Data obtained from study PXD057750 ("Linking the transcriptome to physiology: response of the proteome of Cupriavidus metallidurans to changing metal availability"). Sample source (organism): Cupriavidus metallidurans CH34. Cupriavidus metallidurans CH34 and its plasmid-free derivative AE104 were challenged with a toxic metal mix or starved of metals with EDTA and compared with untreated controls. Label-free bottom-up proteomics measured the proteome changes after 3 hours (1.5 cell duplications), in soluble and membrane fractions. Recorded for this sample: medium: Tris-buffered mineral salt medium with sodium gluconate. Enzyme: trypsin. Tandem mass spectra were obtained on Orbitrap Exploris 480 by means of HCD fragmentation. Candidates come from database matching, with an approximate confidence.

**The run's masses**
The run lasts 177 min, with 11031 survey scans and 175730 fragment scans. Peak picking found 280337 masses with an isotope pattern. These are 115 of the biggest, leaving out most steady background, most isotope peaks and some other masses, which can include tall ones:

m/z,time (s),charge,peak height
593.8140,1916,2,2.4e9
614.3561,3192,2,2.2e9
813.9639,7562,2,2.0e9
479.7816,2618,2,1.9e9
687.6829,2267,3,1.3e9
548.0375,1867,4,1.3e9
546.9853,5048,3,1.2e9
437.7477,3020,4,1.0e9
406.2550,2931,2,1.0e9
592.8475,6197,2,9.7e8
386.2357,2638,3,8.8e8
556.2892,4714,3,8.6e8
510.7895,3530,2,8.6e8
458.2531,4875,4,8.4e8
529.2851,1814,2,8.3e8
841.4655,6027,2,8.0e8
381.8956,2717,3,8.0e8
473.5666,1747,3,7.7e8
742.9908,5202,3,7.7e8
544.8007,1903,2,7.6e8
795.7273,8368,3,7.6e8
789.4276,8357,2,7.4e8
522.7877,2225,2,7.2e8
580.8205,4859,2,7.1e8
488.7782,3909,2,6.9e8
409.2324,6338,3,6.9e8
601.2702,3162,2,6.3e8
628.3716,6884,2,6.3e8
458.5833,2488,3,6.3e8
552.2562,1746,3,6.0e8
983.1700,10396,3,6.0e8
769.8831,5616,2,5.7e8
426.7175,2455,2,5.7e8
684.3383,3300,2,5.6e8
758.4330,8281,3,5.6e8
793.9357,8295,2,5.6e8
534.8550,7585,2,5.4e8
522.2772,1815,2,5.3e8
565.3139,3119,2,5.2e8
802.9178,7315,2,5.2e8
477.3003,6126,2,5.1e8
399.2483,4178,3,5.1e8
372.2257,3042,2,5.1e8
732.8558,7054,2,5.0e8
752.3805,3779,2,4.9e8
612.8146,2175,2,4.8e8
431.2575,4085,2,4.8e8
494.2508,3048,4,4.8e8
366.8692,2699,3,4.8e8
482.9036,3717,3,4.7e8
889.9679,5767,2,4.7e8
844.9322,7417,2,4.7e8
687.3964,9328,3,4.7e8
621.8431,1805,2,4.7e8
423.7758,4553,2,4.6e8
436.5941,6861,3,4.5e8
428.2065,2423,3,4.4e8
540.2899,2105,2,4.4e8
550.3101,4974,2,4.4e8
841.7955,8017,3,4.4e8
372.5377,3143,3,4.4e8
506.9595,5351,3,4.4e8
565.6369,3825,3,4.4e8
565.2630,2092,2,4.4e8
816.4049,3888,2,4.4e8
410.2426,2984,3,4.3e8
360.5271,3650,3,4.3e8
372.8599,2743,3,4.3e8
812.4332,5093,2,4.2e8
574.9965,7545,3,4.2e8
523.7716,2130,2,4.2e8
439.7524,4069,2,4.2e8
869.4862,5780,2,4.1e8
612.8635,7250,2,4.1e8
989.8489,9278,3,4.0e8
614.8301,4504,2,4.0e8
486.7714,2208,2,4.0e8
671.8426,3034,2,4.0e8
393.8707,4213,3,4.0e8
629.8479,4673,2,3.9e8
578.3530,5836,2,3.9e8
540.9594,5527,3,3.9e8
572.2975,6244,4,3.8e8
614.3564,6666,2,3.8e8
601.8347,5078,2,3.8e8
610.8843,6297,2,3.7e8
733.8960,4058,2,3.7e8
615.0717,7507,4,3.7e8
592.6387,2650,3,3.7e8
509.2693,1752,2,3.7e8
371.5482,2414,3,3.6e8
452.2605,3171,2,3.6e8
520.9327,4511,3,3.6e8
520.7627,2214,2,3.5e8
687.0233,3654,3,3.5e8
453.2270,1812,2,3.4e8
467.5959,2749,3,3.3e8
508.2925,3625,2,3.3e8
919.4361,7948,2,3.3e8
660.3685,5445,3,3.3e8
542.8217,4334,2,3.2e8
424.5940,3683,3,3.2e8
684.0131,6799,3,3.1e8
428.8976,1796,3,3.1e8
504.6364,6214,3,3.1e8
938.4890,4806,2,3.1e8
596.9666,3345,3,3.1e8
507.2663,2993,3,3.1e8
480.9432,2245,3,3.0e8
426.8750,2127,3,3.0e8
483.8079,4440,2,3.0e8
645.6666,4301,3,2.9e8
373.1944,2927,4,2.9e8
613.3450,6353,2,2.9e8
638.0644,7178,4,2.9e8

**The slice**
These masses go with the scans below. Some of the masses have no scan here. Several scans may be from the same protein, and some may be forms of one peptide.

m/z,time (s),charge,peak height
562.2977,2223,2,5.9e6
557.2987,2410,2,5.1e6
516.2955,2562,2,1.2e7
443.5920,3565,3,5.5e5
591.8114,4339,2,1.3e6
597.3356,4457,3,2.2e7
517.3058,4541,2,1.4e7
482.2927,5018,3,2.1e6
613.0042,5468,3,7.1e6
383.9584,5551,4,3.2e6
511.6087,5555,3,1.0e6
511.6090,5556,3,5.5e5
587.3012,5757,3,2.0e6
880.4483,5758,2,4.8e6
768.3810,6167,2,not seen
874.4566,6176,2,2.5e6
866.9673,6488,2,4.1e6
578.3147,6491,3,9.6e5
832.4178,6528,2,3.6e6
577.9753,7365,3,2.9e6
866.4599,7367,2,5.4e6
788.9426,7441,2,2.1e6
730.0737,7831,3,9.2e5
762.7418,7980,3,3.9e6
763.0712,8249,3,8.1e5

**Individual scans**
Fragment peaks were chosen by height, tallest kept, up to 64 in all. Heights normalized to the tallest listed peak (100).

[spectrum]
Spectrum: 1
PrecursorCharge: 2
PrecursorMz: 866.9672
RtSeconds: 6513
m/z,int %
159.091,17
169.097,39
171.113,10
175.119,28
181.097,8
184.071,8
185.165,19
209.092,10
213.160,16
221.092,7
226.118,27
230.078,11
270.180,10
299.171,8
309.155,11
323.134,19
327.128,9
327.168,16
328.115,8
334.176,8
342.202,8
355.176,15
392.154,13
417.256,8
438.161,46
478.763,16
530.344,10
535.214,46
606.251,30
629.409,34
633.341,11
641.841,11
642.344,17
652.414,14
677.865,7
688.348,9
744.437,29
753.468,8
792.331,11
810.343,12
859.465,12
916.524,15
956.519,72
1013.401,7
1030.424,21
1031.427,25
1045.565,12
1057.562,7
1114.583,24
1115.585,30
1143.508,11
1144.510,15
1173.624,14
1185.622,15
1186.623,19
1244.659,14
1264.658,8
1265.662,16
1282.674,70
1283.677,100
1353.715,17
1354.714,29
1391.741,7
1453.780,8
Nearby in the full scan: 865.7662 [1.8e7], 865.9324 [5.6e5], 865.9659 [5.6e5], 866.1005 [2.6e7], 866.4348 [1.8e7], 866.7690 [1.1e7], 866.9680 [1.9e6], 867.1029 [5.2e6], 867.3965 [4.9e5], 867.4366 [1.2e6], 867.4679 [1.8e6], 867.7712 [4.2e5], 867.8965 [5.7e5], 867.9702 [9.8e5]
Assignment: LVEFAQEYTPAVLPR
Estimated confidence: fairly high, 90%
Runners-up: none close
Peaks accounted for:
175.119: y1
185.165: a2
213.160: b2
916.524: y8
1244.659: y11
652.414: y6
1173.624: y10
1045.565: y9
342.202: b3
753.468: y7
1391.741: y12

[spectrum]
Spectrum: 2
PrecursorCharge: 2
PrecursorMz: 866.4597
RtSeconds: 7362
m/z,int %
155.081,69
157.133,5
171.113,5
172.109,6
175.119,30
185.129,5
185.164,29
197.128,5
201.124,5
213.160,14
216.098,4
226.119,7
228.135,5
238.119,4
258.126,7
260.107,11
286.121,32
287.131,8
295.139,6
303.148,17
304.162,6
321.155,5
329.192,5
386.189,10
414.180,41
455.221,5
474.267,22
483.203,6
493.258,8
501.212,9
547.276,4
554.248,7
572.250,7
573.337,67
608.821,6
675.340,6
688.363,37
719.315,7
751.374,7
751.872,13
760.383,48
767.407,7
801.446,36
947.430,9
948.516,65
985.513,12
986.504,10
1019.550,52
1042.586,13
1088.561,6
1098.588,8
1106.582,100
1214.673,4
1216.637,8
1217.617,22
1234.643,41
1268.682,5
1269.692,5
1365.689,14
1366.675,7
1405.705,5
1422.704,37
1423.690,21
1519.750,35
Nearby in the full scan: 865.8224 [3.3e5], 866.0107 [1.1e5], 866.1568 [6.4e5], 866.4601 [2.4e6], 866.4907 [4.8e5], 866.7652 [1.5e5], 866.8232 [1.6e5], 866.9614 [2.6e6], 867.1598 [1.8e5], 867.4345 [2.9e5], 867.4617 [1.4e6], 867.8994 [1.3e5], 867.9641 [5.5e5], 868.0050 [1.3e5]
Assignment: VLPGMQSAFIDVGLER
Estimated confidence: high, 99%
Runners-up: none close
Peaks accounted for:
1106.582: y10
155.081: internal PG
573.337: y5
948.516: y8
1019.550: y9
760.383: y14++
1234.643: y11
414.180: internal PGMQ
688.363: y6
1422.704: y13
801.446: y7
1519.750: y14
286.121: internal PGM
175.119: y1
185.164: a2
474.267: y4
1217.617: y11-NH3
213.160: b2
1365.689: y12
751.872: y14-NH3++
260.107: internal MQ
501.212: internal PGMQS
1216.637: y11-H2O
572.250: internal PGMQSA
751.374: y14-H2O++
304.162: y2
608.821: y11-H2O++
171.113: internal GL
216.098: internal QS
Probably co-isolated: KFVGDQPNVIVAIATPSAQAVVAATK/3 at m/z 865.82, with b9 985.513, y11 1042.586, b10 1098.588, y13 1214.673

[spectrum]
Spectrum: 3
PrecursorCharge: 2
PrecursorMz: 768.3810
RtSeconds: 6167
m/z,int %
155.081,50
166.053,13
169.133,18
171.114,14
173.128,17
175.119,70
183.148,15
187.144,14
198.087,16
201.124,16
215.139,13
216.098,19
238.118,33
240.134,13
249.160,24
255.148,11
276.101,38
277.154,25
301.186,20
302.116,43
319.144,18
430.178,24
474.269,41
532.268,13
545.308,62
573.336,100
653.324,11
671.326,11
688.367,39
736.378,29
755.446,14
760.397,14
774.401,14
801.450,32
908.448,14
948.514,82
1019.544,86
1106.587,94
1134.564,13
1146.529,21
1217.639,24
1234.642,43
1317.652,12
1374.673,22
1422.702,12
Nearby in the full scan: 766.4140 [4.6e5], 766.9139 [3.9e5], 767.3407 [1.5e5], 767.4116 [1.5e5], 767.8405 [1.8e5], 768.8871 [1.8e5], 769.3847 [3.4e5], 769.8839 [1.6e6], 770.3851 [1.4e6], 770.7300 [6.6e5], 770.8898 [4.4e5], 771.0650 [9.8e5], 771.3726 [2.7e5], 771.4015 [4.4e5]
Compared with scan 2, the neutral mass is about 196.16 Da lighter. Recurring here: scan 2's y4, y5, y6, y7, y8, y9, y10 and y11.
Assignment: PGM(+15.99)QSAFIDVGLER
Estimated confidence: fairly high, 90%
Runners-up: P(+15.99)GMQSAFIDVGLER - very low, 10%
Localization is not certain.
Fragments explained for the first candidate:
573.336: y5
1106.587: y10
1019.544: y9
948.514: y8
175.119: y1
155.081: b2
1234.642: y11
302.116: b3
474.269: y4
688.367: y6
276.101: internal M(+15.99)Q
238.118: b3-CH4SO
801.450: y7
736.378: p-CH4SO++
430.178: b4
1217.639: y11-NH3
216.098: internal QS
198.087: internal QS-H2O
171.114: internal GL
671.326: y6-NH3

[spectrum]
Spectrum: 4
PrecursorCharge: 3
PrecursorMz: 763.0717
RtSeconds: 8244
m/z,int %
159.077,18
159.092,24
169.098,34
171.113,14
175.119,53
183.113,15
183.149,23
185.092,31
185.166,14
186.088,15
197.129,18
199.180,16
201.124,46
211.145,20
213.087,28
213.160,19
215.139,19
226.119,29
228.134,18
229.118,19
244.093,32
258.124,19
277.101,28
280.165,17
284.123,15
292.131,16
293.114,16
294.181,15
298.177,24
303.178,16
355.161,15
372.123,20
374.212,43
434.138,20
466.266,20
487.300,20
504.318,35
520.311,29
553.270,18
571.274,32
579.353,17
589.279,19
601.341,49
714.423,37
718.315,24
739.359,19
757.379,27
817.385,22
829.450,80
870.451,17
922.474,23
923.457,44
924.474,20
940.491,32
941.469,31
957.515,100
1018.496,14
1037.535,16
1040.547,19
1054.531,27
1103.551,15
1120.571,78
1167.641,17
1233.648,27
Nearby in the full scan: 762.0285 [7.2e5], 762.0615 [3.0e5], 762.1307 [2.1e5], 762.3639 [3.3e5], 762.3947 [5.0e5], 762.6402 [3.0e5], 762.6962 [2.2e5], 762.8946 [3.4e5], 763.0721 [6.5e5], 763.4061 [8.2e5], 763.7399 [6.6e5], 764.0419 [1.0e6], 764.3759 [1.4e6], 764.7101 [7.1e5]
Assignment: SN(+0.98)ATTLPAPSLLYQDLNLAQR
Estimated confidence: fairly high, 95%
Runners-up: none close
Peaks accounted for:
957.515: y8
829.450: y7
1120.571: y9
175.119: y1
601.341: y5
201.124: internal SL
923.457: b10-H2O
374.212: y3
714.423: y6
169.098: internal PA
244.093: internal QD
940.491: y8-NH3
571.274: b6-H2O
185.092: internal PS
941.469: b10
1054.531: b11
757.379: b8
1233.648: y10
298.177: internal PSL
183.149: internal LP-CO
211.145: internal LP
466.266: internal PAPSL
487.300: y4
739.359: b8-H2O
215.139: internal TL
589.279: b6
229.118: internal DL
228.134: internal LN
197.129: internal TL-H2O
579.353: internal PAPSLL
280.165: internal PSL-H2O
1167.641: b12
292.131: internal YQ
1037.535: b11-NH3
303.178: y2
183.113: internal SL-H2O
1103.551: y9-NH3

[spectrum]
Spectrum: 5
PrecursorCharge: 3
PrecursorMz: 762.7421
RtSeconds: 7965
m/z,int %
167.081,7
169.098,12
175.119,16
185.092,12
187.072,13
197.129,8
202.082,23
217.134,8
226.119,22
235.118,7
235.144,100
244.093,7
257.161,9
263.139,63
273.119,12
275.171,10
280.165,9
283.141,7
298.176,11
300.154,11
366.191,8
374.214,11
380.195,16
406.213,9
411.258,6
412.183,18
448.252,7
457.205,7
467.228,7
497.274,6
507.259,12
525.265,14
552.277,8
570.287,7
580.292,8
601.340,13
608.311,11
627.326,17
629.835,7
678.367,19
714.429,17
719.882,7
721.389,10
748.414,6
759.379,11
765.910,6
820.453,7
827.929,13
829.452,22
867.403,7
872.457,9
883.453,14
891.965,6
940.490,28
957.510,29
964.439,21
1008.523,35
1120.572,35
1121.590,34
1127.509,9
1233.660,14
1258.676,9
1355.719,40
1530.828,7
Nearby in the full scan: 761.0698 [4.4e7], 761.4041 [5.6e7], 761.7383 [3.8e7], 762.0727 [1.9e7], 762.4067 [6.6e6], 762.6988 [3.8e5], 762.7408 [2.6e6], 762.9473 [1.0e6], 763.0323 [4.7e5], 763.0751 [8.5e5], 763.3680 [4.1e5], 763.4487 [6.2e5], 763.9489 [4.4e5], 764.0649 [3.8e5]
Compared with scan 4, the neutral mass is about 0.99 Da lighter. Recurring here: scan 4's y1, y3, y5, y6, y7, y8, y9 and y10.
Assignment: SNATTLPAPSLLYQDLNLAQR
Estimated confidence: high, 99%
Runners-up: none close
Peaks accounted for:
1120.572: y9
957.510: y8
202.082: b2
829.452: y7
714.429: y6
175.119: y1
1233.660: y10
601.340: y5
273.119: b3
298.176: internal PSL
374.214: y3
280.165: internal PSL-H2O
552.277: y9-NH3++
1530.828: y13
457.205: b5-H2O
570.287: b6-H2O
765.910: y13++
411.258: internal PSLL

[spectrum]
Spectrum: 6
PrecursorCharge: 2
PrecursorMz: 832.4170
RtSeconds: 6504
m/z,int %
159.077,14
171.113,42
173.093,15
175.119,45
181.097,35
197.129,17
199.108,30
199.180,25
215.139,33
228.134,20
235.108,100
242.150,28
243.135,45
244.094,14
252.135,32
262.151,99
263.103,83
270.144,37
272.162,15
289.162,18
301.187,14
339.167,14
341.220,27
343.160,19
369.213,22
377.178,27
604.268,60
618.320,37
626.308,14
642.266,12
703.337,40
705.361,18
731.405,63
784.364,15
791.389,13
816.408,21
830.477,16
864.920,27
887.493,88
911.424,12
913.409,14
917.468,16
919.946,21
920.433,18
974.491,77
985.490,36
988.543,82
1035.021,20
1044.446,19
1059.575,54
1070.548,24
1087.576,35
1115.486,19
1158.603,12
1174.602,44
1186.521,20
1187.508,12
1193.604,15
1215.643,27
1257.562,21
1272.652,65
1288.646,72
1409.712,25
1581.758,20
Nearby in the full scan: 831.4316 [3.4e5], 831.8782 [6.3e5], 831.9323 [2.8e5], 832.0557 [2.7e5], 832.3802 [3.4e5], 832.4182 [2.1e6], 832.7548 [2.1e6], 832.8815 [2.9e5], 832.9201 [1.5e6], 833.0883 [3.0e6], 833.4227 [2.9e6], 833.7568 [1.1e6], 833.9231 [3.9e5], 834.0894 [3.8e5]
Assignment: DFINDATGVIQIDSR
Estimated confidence: high, 99%
Runners-up: none close
Peaks accounted for:
235.108: a2
262.151: y2
887.493: y8
263.103: b2
988.543: y9
1288.646: y12
731.405: y6
1059.575: y10
175.119: y1
1174.602: y11
618.320: y5
377.178: y3
341.220: internal VIQ
343.160: internal IND
830.477: y7
Probably co-isolated: ASPTAVLQFGDHGGAIGTLVGEENR/3 at m/z 832.75, with b2 159.077, y2 289.162, y5 604.268, y6 703.337, y8 917.468, y9 974.491, y10 1087.576, y13 1272.652, y14 1409.712, y16 1581.758

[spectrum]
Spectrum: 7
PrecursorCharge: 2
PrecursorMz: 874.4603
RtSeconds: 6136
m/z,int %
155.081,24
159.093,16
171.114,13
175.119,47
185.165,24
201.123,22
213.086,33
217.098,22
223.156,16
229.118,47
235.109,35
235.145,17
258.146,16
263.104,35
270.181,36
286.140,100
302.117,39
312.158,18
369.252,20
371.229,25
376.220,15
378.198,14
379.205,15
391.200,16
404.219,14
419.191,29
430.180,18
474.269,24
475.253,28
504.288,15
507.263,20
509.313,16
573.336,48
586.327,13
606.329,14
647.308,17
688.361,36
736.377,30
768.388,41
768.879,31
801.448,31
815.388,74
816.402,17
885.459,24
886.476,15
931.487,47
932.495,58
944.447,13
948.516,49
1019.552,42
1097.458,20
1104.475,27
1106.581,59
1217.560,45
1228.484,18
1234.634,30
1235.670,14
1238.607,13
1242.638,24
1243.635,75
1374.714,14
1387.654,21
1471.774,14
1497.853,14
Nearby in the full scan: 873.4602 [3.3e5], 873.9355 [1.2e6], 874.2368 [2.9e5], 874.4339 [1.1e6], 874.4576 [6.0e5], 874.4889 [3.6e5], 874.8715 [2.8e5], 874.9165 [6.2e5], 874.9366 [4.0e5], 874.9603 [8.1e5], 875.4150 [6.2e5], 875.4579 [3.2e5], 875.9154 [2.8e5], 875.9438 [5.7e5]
Compared with scan 2, the neutral mass is about 16.00 Da heavier. Shared peaks include scan 2's y4, y5, y6, y7, y8, y9, y10 and y11. Shifted by that mass, divided by the ion's charge: that scan's y14++ to 768.388.
Assignment: VLPGM(+15.99)QSAFIDVGLER
Estimated confidence: high, 99%
Runners-up: none close
Peaks accounted for:
1106.581: y10
948.516: y8
573.336: y5
175.119: y1
931.487: y8-NH3
1019.552: y9
768.388: y14++
302.117: internal PGM(+15.99)
688.361: y6
270.181: internal VGL
801.448: y7
736.377: y14-CH4SO++
1234.634: y11
475.253: internal FIDV
474.269: y4
185.165: a2
816.402: y15-NH3++

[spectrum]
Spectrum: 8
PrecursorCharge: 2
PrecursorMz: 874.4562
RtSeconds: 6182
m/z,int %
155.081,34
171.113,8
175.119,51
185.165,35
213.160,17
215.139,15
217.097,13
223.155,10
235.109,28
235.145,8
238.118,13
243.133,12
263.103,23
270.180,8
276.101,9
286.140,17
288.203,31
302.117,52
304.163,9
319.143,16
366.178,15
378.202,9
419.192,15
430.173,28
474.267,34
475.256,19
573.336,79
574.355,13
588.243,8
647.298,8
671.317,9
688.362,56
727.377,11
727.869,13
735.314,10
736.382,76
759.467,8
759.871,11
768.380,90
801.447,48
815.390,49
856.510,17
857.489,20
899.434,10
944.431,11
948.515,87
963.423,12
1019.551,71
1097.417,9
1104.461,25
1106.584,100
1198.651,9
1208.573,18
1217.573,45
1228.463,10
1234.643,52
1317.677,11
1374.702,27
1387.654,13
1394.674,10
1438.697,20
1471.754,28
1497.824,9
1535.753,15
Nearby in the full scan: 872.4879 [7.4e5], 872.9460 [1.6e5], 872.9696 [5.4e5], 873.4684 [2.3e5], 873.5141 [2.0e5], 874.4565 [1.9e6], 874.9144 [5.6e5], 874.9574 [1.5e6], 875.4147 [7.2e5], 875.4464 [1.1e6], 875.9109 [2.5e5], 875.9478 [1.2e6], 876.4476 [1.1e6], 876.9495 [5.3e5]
Same precursor as scan 7. The peaks in common include that scan's y5, y6, y7, y8, y9, y10, y11 and y14++.
Assignment: VLPGM(+15.99)QSAFIDVGLER
Estimated confidence: high, 99%
Runners-up: none close
Peaks accounted for:
1106.584: y10
768.380: y14++
948.515: y8
573.336: y5
736.382: y14-CH4SO++
1019.551: y9
688.362: y6
302.117: internal PGM(+15.99)
1234.643: y11
175.119: y1
801.447: y7
185.165: a2
155.081: internal PG
474.267: y4
1471.754: y14-CH4SO
430.173: internal PGM(+15.99)Q
1374.702: y13-CH4SO
1438.697: y13
475.256: internal FIDV
213.160: b2
215.139: internal LE-CO
1535.753: y14
243.133: internal LE
759.871: y14-NH3++
1317.677: y12-CH4SO
304.163: y2
276.101: internal M(+15.99)Q
270.180: internal VGL
588.243: internal PGM(+15.99)QSA
171.113: internal GL

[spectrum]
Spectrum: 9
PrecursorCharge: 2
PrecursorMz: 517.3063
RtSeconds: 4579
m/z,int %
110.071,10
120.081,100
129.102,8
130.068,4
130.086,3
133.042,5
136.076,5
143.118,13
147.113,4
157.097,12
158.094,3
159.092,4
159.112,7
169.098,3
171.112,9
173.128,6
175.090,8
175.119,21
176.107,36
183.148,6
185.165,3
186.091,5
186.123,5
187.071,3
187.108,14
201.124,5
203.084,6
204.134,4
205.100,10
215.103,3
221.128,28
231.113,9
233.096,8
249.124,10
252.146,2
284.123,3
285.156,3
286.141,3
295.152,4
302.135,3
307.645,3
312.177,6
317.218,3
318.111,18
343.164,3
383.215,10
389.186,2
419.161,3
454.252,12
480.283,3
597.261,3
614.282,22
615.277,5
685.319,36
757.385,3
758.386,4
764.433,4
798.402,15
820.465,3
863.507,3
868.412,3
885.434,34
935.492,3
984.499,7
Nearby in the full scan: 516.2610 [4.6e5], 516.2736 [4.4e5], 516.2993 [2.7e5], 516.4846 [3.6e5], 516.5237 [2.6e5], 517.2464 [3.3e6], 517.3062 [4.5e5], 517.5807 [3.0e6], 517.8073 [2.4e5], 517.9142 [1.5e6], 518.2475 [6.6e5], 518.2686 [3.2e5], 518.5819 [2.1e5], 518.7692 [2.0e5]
Assignment: GLVGNIYLGK
Estimated confidence: fairly high, 90%
Runners-up: none close
Peaks accounted for:
187.108: y2-NH3
143.118: a2
171.112: b2
129.102: y1-H2O
136.076: immonium Y
186.123: y2-H2O
764.433: y7
204.134: y2
147.113: y1
317.218: y3
130.086: y1-NH3
480.283: y4
863.507: y8
Probably co-isolated: FTMADVSLAC(+57.02)AAHR/3 at m/z 517.25, with y1 175.119, b2 249.124, y2 312.177, y3 383.215, y4 454.252, y5 614.282, y6 685.319, y7 798.402, y8 885.434, y9 984.499

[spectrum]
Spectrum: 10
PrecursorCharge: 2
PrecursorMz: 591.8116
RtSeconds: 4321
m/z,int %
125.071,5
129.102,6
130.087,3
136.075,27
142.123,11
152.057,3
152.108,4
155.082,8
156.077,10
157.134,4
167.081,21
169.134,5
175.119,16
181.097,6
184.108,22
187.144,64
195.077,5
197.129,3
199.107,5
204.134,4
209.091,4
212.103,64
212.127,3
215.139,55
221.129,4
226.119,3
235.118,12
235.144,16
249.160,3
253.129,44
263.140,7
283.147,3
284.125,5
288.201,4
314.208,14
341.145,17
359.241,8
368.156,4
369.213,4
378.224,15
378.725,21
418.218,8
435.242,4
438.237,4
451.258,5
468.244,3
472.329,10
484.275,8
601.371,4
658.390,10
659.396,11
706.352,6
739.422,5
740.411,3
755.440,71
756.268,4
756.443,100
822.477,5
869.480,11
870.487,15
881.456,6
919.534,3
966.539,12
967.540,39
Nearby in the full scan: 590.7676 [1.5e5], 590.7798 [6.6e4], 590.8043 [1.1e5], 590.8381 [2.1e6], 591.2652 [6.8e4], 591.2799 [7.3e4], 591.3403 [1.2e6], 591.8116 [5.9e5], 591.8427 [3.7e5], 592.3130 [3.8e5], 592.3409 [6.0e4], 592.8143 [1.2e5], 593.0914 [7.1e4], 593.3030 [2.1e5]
Assignment: TLVYLPQDPH
Estimated confidence: high, 99%
Runners-up: none close
Peaks accounted for:
187.144: a2
215.139: b2
253.129: y2
136.075: immonium Y
341.145: internal PQD
314.208: b3
235.118: y2-H2O
156.077: y1
706.352: y6
368.156: y3
197.129: b2-H2O

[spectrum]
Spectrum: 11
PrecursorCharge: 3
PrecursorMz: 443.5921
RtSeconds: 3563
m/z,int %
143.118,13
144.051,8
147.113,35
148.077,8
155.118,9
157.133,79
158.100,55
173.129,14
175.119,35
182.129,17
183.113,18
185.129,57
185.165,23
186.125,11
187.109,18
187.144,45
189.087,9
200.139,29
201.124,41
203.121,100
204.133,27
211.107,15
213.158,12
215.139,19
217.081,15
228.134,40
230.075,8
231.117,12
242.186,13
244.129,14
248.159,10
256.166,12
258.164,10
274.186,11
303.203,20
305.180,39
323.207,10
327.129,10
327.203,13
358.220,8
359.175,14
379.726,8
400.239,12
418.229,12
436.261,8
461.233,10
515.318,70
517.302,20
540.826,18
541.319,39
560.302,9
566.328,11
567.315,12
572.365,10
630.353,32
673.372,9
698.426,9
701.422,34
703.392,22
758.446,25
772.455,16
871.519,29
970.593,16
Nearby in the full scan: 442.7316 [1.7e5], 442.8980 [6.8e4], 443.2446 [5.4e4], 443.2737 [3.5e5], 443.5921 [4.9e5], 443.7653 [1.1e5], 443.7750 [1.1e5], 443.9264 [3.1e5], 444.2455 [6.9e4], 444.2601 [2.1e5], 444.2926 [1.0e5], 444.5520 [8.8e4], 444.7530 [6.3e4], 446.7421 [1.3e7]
Assignment: MVQVIKDPIGTK
Estimated confidence: high, 99%
Runners-up: none close
Peaks accounted for:
203.121: a2
515.318: y5
201.124: y4-NH3++
305.180: y3
541.319: y10-NH3++
147.113: y1
630.353: y6
871.519: y8
758.446: y7
540.826: y10-H2O++
970.593: y9
359.175: b3
327.203: internal VQV
231.117: b2
248.159: y2
258.164: y5++
379.726: y7++
436.261: y8++

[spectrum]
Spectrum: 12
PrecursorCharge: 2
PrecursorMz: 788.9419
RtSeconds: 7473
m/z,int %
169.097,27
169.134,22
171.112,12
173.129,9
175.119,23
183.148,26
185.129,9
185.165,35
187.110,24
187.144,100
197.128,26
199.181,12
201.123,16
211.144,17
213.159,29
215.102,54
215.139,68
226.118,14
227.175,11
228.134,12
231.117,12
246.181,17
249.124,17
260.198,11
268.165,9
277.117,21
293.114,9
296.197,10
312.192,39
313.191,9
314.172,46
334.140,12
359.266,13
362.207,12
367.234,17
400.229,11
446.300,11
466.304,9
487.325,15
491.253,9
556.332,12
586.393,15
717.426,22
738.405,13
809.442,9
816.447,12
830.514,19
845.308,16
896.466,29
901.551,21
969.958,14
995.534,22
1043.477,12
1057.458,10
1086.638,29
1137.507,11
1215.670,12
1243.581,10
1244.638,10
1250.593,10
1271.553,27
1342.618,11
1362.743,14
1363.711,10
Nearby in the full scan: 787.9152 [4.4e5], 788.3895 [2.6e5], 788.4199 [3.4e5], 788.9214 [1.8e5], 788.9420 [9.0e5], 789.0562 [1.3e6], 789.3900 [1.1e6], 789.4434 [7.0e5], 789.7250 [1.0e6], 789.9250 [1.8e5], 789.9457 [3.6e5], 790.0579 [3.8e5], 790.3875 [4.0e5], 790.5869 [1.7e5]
Assignment: TLFEGQALMVQVIK
Estimated confidence: high, 99%
Runners-up: none close
Peaks accounted for:
187.144: a2
215.139: b2
1086.638: y10
197.128: b2-H2O
717.426: y6
901.551: y8
830.514: y7
586.393: y5
487.325: y4
1362.743: y12
359.266: y3
738.405: y13++
334.140: internal FEG
1215.670: y11
362.207: b3
260.198: y2
491.253: b4

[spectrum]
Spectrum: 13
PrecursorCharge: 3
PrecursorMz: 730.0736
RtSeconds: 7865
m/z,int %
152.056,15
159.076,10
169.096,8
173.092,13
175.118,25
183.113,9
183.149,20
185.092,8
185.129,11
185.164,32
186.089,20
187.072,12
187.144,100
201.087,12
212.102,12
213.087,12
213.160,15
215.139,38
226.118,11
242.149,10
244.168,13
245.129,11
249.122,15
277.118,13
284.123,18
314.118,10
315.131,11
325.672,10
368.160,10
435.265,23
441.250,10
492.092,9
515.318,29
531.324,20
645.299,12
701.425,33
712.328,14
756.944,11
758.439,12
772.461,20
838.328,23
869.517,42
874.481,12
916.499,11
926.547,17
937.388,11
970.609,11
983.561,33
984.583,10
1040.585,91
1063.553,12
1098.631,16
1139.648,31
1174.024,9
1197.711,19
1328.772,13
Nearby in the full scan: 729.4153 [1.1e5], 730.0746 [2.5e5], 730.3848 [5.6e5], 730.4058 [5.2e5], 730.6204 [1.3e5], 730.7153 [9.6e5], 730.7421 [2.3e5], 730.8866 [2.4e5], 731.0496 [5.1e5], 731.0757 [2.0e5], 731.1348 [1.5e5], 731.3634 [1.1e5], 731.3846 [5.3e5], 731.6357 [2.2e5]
Relative to scan 12, this peptide measures about 611.33 Da heavier. Recurring here: scan 12's b2. Shifted by that mass: that scan's y3 to 970.609 (y9 here), y4 to 1098.631 (y10 here), y5 to 1197.711 (y11 here), y6 to 1328.772 (y12 here).
Assignment: TLFEGQALMVQVIKDPIGTK
Estimated confidence: fairly high, 90%
Runners-up: none close
Peaks accounted for:
187.144: a2
215.139: b2
515.318: y5
1197.711: y11
1098.631: y10
1328.772: y12
758.439: y7
756.944: y14++
970.609: y9
315.131: internal EGQ
Probably co-isolated: EAMEYDVVIVGGGPAGLATAIR/3 at m/z 730.38, with y1 175.118, b2 201.087, y5 531.324, y7 701.425, b7 838.328, y9 869.517, y10 926.547, y11 983.561, y12 1040.585, y13 1139.648

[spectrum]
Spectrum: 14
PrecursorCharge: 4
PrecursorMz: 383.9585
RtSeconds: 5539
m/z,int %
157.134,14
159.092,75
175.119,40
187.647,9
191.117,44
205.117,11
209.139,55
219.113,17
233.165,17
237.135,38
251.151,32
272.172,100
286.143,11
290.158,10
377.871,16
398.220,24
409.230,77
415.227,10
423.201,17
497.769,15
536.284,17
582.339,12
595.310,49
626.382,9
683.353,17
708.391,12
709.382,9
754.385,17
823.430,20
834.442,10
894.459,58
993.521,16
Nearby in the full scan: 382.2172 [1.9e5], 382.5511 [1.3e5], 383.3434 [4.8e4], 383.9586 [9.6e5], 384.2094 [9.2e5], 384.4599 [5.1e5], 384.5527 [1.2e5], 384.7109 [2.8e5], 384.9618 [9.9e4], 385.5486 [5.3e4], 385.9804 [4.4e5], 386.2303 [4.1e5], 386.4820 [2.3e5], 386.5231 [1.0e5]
Assignment: AAFLHVADIWHPR
Estimated confidence: high, 99%
Runners-up: none close
Peaks accounted for:
272.172: y2
409.230: y3
159.092: immonium W
894.459: y7
209.139: internal HV-CO
595.310: y4
191.117: internal AF-CO
175.119: y1
237.135: internal HV
251.151: internal LH
398.220: internal FLH
823.430: y6
219.113: internal AF
423.201: internal HVAD
993.521: y8
708.391: y5
205.117: y3++
415.227: y10+++

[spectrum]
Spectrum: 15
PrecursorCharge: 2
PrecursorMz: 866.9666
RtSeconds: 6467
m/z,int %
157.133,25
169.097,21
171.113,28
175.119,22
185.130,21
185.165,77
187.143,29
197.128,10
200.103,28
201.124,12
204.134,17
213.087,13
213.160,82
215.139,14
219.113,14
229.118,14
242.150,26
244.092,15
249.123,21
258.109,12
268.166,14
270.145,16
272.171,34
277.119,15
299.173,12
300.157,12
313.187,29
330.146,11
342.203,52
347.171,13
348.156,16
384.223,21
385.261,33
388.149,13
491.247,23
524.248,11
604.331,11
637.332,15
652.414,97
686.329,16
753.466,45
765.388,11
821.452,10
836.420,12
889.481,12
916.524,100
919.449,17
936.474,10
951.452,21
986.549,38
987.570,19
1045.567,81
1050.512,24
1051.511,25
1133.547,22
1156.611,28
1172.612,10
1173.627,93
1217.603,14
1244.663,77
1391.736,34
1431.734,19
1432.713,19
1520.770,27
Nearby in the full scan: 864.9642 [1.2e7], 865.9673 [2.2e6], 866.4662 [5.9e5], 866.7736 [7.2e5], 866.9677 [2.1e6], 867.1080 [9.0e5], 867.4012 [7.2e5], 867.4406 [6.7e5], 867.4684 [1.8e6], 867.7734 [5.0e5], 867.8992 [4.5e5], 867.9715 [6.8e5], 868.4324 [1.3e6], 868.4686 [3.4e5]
Same precursor as scan 1. Shared peaks include that scan's y1, y6, y7, y8, y9, y10, y11 and y12.
Assignment: LVEFAQEYTPAVLPR
Estimated confidence: high, 99%
Runners-up: none close
Peaks accounted for:
916.524: y8
652.414: y6
1173.627: y10
213.160: b2
1045.567: y9
185.165: a2
1244.663: y11
342.203: b3
753.466: y7
272.171: y2
1391.736: y12
200.103: internal AQ
171.113: internal AV
1520.770: y13
175.119: y1
249.123: internal EF-CO
169.097: internal PA
348.156: internal EFA
270.145: internal TPA
277.119: internal EF
229.118: internal VE
268.166: internal PAV
219.113: internal FA
347.171: internal FAQ
258.109: internal QE
201.124: internal VE-CO
330.146: internal EFA-H2O
Probably co-isolated: TIDNLHAADVTFQDAPATLIGTEGK/3 at m/z 866.77, with y2 204.134, b2 215.139, y5 491.247, y6 604.331, b7 765.388, b8 836.420, b9 951.452, y10 986.549, y12 1172.612

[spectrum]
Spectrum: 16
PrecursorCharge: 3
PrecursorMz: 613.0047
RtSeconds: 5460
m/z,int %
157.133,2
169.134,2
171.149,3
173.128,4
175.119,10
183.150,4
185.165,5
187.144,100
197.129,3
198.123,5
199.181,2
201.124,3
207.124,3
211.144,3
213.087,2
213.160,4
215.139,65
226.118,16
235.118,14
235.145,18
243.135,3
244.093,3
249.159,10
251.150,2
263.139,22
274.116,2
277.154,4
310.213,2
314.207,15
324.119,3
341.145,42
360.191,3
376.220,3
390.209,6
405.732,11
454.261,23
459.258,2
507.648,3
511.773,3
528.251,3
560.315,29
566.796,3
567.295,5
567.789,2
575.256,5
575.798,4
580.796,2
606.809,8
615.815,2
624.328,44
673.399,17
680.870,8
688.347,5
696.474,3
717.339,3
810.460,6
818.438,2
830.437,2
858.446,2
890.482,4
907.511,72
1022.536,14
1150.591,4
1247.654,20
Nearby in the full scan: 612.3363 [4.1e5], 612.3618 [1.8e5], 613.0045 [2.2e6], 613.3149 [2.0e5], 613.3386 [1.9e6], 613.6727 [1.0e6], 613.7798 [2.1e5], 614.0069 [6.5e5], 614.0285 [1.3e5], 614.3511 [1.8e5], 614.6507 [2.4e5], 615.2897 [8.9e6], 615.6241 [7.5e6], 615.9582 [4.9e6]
Relative to scan 10, the neutral mass is about 654.38 Da heavier. Shared peaks include scan 10's b2 and b3. Moved by the same mass: that scan's y1 to 810.460 (y7 here), y2 to 907.511 (y8 here), y3 to 1022.536 (y9 here).
Assignment: TLVYLPQDPHIGISQR
Estimated confidence: high, 99%
Runners-up: none close
Peaks accounted for:
187.144: a2
907.511: y8
215.139: b2
624.328: y11++
341.145: internal PQD
560.315: y5
454.261: y8++
263.139: internal VY
1247.654: y11
235.145: internal VY-CO
673.399: y6
226.118: internal PQ
314.207: b3
1022.536: y9
235.118: internal PH
405.732: y7++
175.119: y1
249.159: internal YL-CO
680.870: y12++
810.460: y7
390.209: y3
575.256: internal PQDPH
198.123: internal PQ-CO
185.165: internal LV-CO
183.150: internal LP-CO
173.128: internal IS-CO
213.160: internal LV
277.154: internal YL
575.798: y10++
1150.591: y10
890.482: y8-NH3
566.796: y10-H2O++
244.093: internal QD
211.144: internal LP
207.124: internal PH-CO
197.129: b2-H2O
511.773: y9++
376.220: internal LVY
201.124: internal IS
251.150: internal HI
615.815: y11-NH3++
459.258: b4-H2O
213.087: internal DP

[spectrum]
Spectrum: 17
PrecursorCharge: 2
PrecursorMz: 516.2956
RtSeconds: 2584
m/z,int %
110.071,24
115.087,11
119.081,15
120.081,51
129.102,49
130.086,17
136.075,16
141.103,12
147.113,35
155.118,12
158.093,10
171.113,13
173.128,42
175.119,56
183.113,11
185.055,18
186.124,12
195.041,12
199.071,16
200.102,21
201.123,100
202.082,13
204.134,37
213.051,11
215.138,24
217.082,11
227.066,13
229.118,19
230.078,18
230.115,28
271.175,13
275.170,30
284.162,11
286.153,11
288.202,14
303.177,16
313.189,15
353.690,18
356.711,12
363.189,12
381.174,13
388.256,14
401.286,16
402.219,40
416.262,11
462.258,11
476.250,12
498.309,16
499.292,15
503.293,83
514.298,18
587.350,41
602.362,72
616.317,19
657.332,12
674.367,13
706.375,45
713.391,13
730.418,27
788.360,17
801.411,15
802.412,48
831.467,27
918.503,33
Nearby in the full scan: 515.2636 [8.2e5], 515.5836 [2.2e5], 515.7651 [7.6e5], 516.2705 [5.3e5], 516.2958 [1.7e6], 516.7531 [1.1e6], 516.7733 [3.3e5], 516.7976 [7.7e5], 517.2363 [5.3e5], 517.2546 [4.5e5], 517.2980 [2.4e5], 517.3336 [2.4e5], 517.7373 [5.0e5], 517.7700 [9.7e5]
Assignment: LSTQVSIAGR
Estimated confidence: high, 99%
Runners-up: none close
Peaks accounted for:
201.123: b2
503.293: y5
602.362: y6
175.119: y1
173.128: a2
918.503: y9
831.467: y8
730.418: y7
303.177: y3
713.391: y7-NH3
356.711: y7-H2O++
286.153: y3-NH3
183.113: b2-H2O
284.162: b3-H2O
416.262: y4
158.093: y1-NH3

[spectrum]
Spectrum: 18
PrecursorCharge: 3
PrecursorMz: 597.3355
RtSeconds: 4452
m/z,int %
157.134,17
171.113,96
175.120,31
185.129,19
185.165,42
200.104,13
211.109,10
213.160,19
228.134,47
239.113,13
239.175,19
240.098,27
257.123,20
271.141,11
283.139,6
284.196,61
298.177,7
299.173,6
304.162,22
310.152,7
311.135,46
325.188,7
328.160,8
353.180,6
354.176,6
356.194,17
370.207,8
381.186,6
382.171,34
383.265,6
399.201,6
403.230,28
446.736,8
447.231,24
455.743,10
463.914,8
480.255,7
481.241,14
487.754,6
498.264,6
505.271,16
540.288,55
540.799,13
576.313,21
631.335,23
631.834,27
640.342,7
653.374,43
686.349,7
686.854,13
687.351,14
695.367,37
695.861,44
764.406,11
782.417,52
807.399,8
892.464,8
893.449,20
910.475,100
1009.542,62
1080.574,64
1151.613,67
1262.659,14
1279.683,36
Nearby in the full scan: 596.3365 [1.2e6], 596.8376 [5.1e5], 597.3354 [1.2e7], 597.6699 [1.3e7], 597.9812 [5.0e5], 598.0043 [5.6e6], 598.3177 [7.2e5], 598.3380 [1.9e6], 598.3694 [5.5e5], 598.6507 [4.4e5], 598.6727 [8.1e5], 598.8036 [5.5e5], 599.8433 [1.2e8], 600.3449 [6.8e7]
Assignment: VAIVQQAAVQELHVER
Estimated confidence: high, 99%
Runners-up: none close
Peaks accounted for:
910.475: y7
171.113: b2
1151.613: y10
1080.574: y9
1009.542: y8
284.196: b3
540.288: y4
782.417: y6
228.134: internal VQ
695.861: y12-NH3++
653.374: y5
185.165: internal IV-CO
695.367: y12-H2O++
1279.683: y11
175.120: y1
403.230: y3
631.834: y11-NH3++
447.231: y7-NH3++
631.335: y11-H2O++
304.162: y2
576.313: y10++
257.123: internal QQ
893.449: y7-NH3
213.160: internal IV
185.129: internal AI
157.134: internal AI-CO
356.194: internal VQQ
505.271: y8++
1262.659: y11-NH3
200.104: internal QA
540.799: y9++
271.141: internal QAA
764.406: y6-H2O
455.743: y7++
328.160: internal QQA
370.207: internal QAAV
446.736: y7-H2O++
892.464: y7-H2O
640.342: y11++
383.265: b4
299.173: internal AVQ
399.201: internal QQAA

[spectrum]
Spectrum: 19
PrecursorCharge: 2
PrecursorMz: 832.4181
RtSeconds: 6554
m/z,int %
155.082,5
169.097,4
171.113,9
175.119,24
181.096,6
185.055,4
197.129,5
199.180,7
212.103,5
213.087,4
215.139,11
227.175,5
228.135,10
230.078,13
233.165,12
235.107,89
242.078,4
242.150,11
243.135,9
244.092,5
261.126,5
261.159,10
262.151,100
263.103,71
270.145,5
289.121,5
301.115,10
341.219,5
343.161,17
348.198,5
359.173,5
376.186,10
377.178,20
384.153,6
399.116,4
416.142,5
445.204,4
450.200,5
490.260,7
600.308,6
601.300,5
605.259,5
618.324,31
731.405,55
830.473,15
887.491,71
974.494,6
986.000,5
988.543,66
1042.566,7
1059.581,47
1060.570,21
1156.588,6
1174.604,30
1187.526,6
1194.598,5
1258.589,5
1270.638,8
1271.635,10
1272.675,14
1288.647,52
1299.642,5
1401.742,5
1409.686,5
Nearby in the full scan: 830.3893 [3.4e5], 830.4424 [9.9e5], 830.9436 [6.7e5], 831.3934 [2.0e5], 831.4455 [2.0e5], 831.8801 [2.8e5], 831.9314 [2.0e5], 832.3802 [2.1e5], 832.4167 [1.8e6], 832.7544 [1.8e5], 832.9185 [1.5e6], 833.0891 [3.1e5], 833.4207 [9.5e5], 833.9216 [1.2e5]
Same precursor as scan 6. The peaks in common include scan 6's y5, y6, y7, y8, y9, y10, y11 and y12.
Assignment: DFINDATGVIQIDSR
Estimated confidence: high, 99%
Runners-up: none close
Peaks accounted for:
262.151: y2
235.107: a2
887.491: y8
263.103: b2
988.543: y9
731.405: y6
1288.647: y12
1059.581: y10
618.324: y5
1174.604: y11
175.119: y1
377.178: y3
343.161: internal IND
830.473: y7
230.078: internal ND
233.165: internal FI-CO
242.150: internal IQ
301.115: internal NDA
228.135: internal IN
261.159: internal FI
376.186: b3
1271.635: y12-NH3
1270.638: b12-NH3
490.260: y4
600.308: y5-H2O
1156.588: y11-H2O
1401.742: y13
601.300: y5-NH3
341.219: internal VIQ
605.259: b5

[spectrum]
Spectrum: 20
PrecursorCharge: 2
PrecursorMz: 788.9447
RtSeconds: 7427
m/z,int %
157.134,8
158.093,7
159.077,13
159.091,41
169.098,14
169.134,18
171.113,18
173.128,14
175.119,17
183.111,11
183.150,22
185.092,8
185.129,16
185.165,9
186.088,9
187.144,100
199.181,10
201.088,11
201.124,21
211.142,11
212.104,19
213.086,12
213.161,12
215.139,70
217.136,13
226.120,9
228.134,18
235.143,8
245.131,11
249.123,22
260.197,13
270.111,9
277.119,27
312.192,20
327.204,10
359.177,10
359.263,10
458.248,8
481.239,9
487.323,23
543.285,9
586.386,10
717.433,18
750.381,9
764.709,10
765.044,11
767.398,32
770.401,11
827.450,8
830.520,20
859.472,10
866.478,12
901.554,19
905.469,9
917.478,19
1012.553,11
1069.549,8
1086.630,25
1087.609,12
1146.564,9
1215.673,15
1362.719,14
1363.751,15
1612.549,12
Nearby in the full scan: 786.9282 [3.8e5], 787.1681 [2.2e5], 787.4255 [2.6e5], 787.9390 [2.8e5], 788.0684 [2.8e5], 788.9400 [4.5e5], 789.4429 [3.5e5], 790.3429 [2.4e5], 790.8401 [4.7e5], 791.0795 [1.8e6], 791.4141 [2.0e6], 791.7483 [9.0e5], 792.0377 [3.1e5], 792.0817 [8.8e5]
The same precursor as scan 12. Shared peaks include scan 12's y4, y5, y6, y7, y8, y10, y11 and y12.
Assignment: TLFEGQALMVQVIK
Estimated confidence: high, 99%
Runners-up: none close
Peaks accounted for:
187.144: a2
215.139: b2
1086.630: y10
487.323: y4
830.520: y7
901.554: y8
717.433: y6
1215.673: y11
1362.719: y12
260.197: y2
327.204: internal VQV
359.263: y3
586.386: y5

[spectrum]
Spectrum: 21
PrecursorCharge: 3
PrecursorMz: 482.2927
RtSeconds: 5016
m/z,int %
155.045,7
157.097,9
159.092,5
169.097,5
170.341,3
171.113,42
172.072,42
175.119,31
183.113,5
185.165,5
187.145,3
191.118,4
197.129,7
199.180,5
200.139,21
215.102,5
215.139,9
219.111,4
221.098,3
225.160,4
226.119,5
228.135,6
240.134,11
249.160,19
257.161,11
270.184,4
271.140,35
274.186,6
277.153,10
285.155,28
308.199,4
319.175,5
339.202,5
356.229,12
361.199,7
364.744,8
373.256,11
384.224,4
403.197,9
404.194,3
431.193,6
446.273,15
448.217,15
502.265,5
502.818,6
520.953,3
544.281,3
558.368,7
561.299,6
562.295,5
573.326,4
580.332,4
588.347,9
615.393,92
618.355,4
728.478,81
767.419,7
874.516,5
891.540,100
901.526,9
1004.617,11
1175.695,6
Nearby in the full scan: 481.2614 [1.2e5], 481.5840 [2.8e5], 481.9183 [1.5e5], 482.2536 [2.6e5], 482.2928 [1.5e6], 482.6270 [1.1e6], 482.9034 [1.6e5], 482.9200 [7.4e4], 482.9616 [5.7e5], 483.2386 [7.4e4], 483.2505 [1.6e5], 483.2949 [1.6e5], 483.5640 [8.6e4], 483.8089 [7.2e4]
Relative to scan 9, this peptide measures about 411.26 Da heavier. Recurring here: scan 9's b2. Shifted by that mass: scan 9's y1 to 558.368 (y4 here), y2 to 615.393 (y5 here), y3 to 728.478 (y6 here), y4 to 891.540 (y7 here), y7 to 1175.695 (y10 here).
Assignment: GLVGNIYLGK(+57.02)VVR
Estimated confidence: fairly high, 90%
Runners-up: none close
Peaks accounted for:
891.540: y7
615.393: y5
728.478: y6
171.113: b2
172.072: internal GN
271.140: internal VGN
175.119: y1
285.155: internal GNI
200.139: internal NI-CO
249.160: internal IY-CO
448.217: internal GNIY
446.273: y7++
356.229: y3-NH3
257.161: y2-NH3
1004.617: y8
373.256: y3
277.153: internal IY
588.347: y10++
157.097: internal VG
364.744: y6++
558.368: y4
1175.695: y10
502.818: y8++
274.186: y2
228.135: internal NI
874.516: y7-NH3
308.199: y5++
384.224: internal LVGN
270.184: b3

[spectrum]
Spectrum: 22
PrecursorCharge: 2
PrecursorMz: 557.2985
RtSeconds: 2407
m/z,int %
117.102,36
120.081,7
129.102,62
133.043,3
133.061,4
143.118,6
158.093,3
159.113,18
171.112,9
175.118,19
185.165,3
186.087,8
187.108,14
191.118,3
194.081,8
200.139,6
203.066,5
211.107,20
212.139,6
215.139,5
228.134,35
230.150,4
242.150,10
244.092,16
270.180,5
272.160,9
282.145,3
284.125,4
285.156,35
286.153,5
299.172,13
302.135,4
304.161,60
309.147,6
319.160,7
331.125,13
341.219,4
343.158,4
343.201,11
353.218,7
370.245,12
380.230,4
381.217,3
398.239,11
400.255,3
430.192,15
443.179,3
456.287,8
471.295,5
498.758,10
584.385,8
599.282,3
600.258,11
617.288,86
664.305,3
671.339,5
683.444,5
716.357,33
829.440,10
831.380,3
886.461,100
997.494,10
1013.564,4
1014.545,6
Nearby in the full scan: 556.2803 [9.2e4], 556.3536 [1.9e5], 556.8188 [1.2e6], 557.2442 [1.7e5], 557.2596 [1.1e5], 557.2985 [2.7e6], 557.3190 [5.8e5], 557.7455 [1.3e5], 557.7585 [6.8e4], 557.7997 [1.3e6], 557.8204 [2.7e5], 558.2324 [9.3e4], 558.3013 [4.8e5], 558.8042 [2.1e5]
Assignment: VQGLVPTDER
Estimated confidence: high, 99%
Runners-up: none close
Peaks accounted for:
886.461: y8
617.288: y5
304.161: y2
285.156: b3
228.134: b2
716.357: y6
211.107: b2-NH3
175.118: y1
299.172: internal QGL
370.245: a4
398.239: b4
600.258: y5-NH3
997.494: y9-NH3
498.758: y9-H2O++
829.440: y7
171.112: internal GL
186.087: internal QG
200.139: a2
309.147: y5++
143.118: internal GL-CO
270.180: internal GLV
286.153: y2-H2O
380.230: b4-H2O
158.093: y1-NH3
443.179: internal PTDE
381.217: b4-NH3
599.282: y5-H2O

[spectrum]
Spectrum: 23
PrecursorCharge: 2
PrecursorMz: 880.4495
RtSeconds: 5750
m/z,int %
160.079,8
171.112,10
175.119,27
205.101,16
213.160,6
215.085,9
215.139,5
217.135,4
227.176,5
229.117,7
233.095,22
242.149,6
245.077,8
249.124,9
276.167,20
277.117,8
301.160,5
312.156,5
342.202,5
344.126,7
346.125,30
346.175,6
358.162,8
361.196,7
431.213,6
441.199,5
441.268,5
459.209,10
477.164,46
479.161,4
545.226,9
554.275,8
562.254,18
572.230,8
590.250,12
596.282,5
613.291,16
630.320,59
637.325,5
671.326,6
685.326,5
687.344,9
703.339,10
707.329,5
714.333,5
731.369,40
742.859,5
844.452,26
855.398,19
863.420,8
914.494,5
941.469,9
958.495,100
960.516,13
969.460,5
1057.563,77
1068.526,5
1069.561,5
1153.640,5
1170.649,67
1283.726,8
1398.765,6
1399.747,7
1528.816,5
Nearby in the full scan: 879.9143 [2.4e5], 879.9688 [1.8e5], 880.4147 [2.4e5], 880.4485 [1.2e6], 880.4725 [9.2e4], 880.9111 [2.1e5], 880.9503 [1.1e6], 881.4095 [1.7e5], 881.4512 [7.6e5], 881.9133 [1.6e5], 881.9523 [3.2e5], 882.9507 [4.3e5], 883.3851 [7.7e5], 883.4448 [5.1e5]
Assignment: MTEDILVNITPQETR
Estimated confidence: high, 99%
Runners-up: none close
Peaks accounted for:
958.495: y8
1057.563: y9
1170.649: y10
630.320: y5
477.164: b4
731.369: y6
346.125: internal TED
175.119: y1
844.452: y7
233.095: b2
276.167: y2
562.254: a5
613.291: y5-NH3
205.101: a2
590.250: b5
703.339: b6
459.209: internal TEDI
215.085: b2-H2O
941.469: y8-NH3
358.162: internal EDI
1283.726: y11
245.077: internal ED
229.117: internal DI
344.126: b3-H2O
1398.765: y12
213.160: internal LV
441.268: internal DILV
215.139: internal IT
342.202: internal DIL
685.326: b6-H2O
227.176: internal IL

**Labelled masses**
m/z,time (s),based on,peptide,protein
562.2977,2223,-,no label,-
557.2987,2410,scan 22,VQGLVPTDER,rng
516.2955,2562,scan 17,LSTQVSIAGR,rng
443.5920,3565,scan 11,MVQVIKDPIGTK,rng
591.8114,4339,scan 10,TLVYLPQDPH,rng
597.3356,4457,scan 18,VAIVQQAAVQELHVER,rng
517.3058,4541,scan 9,GLVGNIYLGK,rng
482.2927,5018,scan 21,GLVGNIYLGK(+57.02)VVR,rng
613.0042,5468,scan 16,TLVYLPQDPHIGISQR,rng
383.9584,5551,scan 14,AAFLHVADIWHPR,rng
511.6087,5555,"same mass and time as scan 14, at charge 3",AAFLHVADIWHPR,rng
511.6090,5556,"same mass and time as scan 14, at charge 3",AAFLHVADIWHPR,rng
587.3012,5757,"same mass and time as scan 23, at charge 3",MTEDILVNITPQETR,rng
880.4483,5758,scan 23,MTEDILVNITPQETR,rng
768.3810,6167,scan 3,PGM(+15.99)QSAFIDVGLER (site uncertain),rng
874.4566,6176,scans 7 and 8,VLPGM(+15.99)QSAFIDVGLER,rng
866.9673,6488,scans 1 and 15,LVEFAQEYTPAVLPR,rng
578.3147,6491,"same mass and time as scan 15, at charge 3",LVEFAQEYTPAVLPR,rng
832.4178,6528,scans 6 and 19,DFINDATGVIQIDSR,rng
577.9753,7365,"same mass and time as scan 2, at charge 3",VLPGMQSAFIDVGLER,rng
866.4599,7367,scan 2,VLPGMQSAFIDVGLER,rng
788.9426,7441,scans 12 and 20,TLFEGQALMVQVIK,rng
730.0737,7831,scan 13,TLFEGQALMVQVIKDPIGTK,rng
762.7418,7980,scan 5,SNATTLPAPSLLYQDLNLAQR,rng
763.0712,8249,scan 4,SN(+0.98)ATTLPAPSLLYQDLNLAQR,rng

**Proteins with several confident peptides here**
- Scans 1, 2, 3, 4, 5, 6, 7, 8, 9, 10, 11, 12, 13, 14, 15, 16, 17, 18, 19, 20, 21, 22 and 23: 17 peptides of Ribonuclease G (rng, Q1LQB2). These scans cover residues 26-56, 61-102, 115-134, 138-163, 177-186, 219-239, 243-257 and 263-277 of its 510 residues.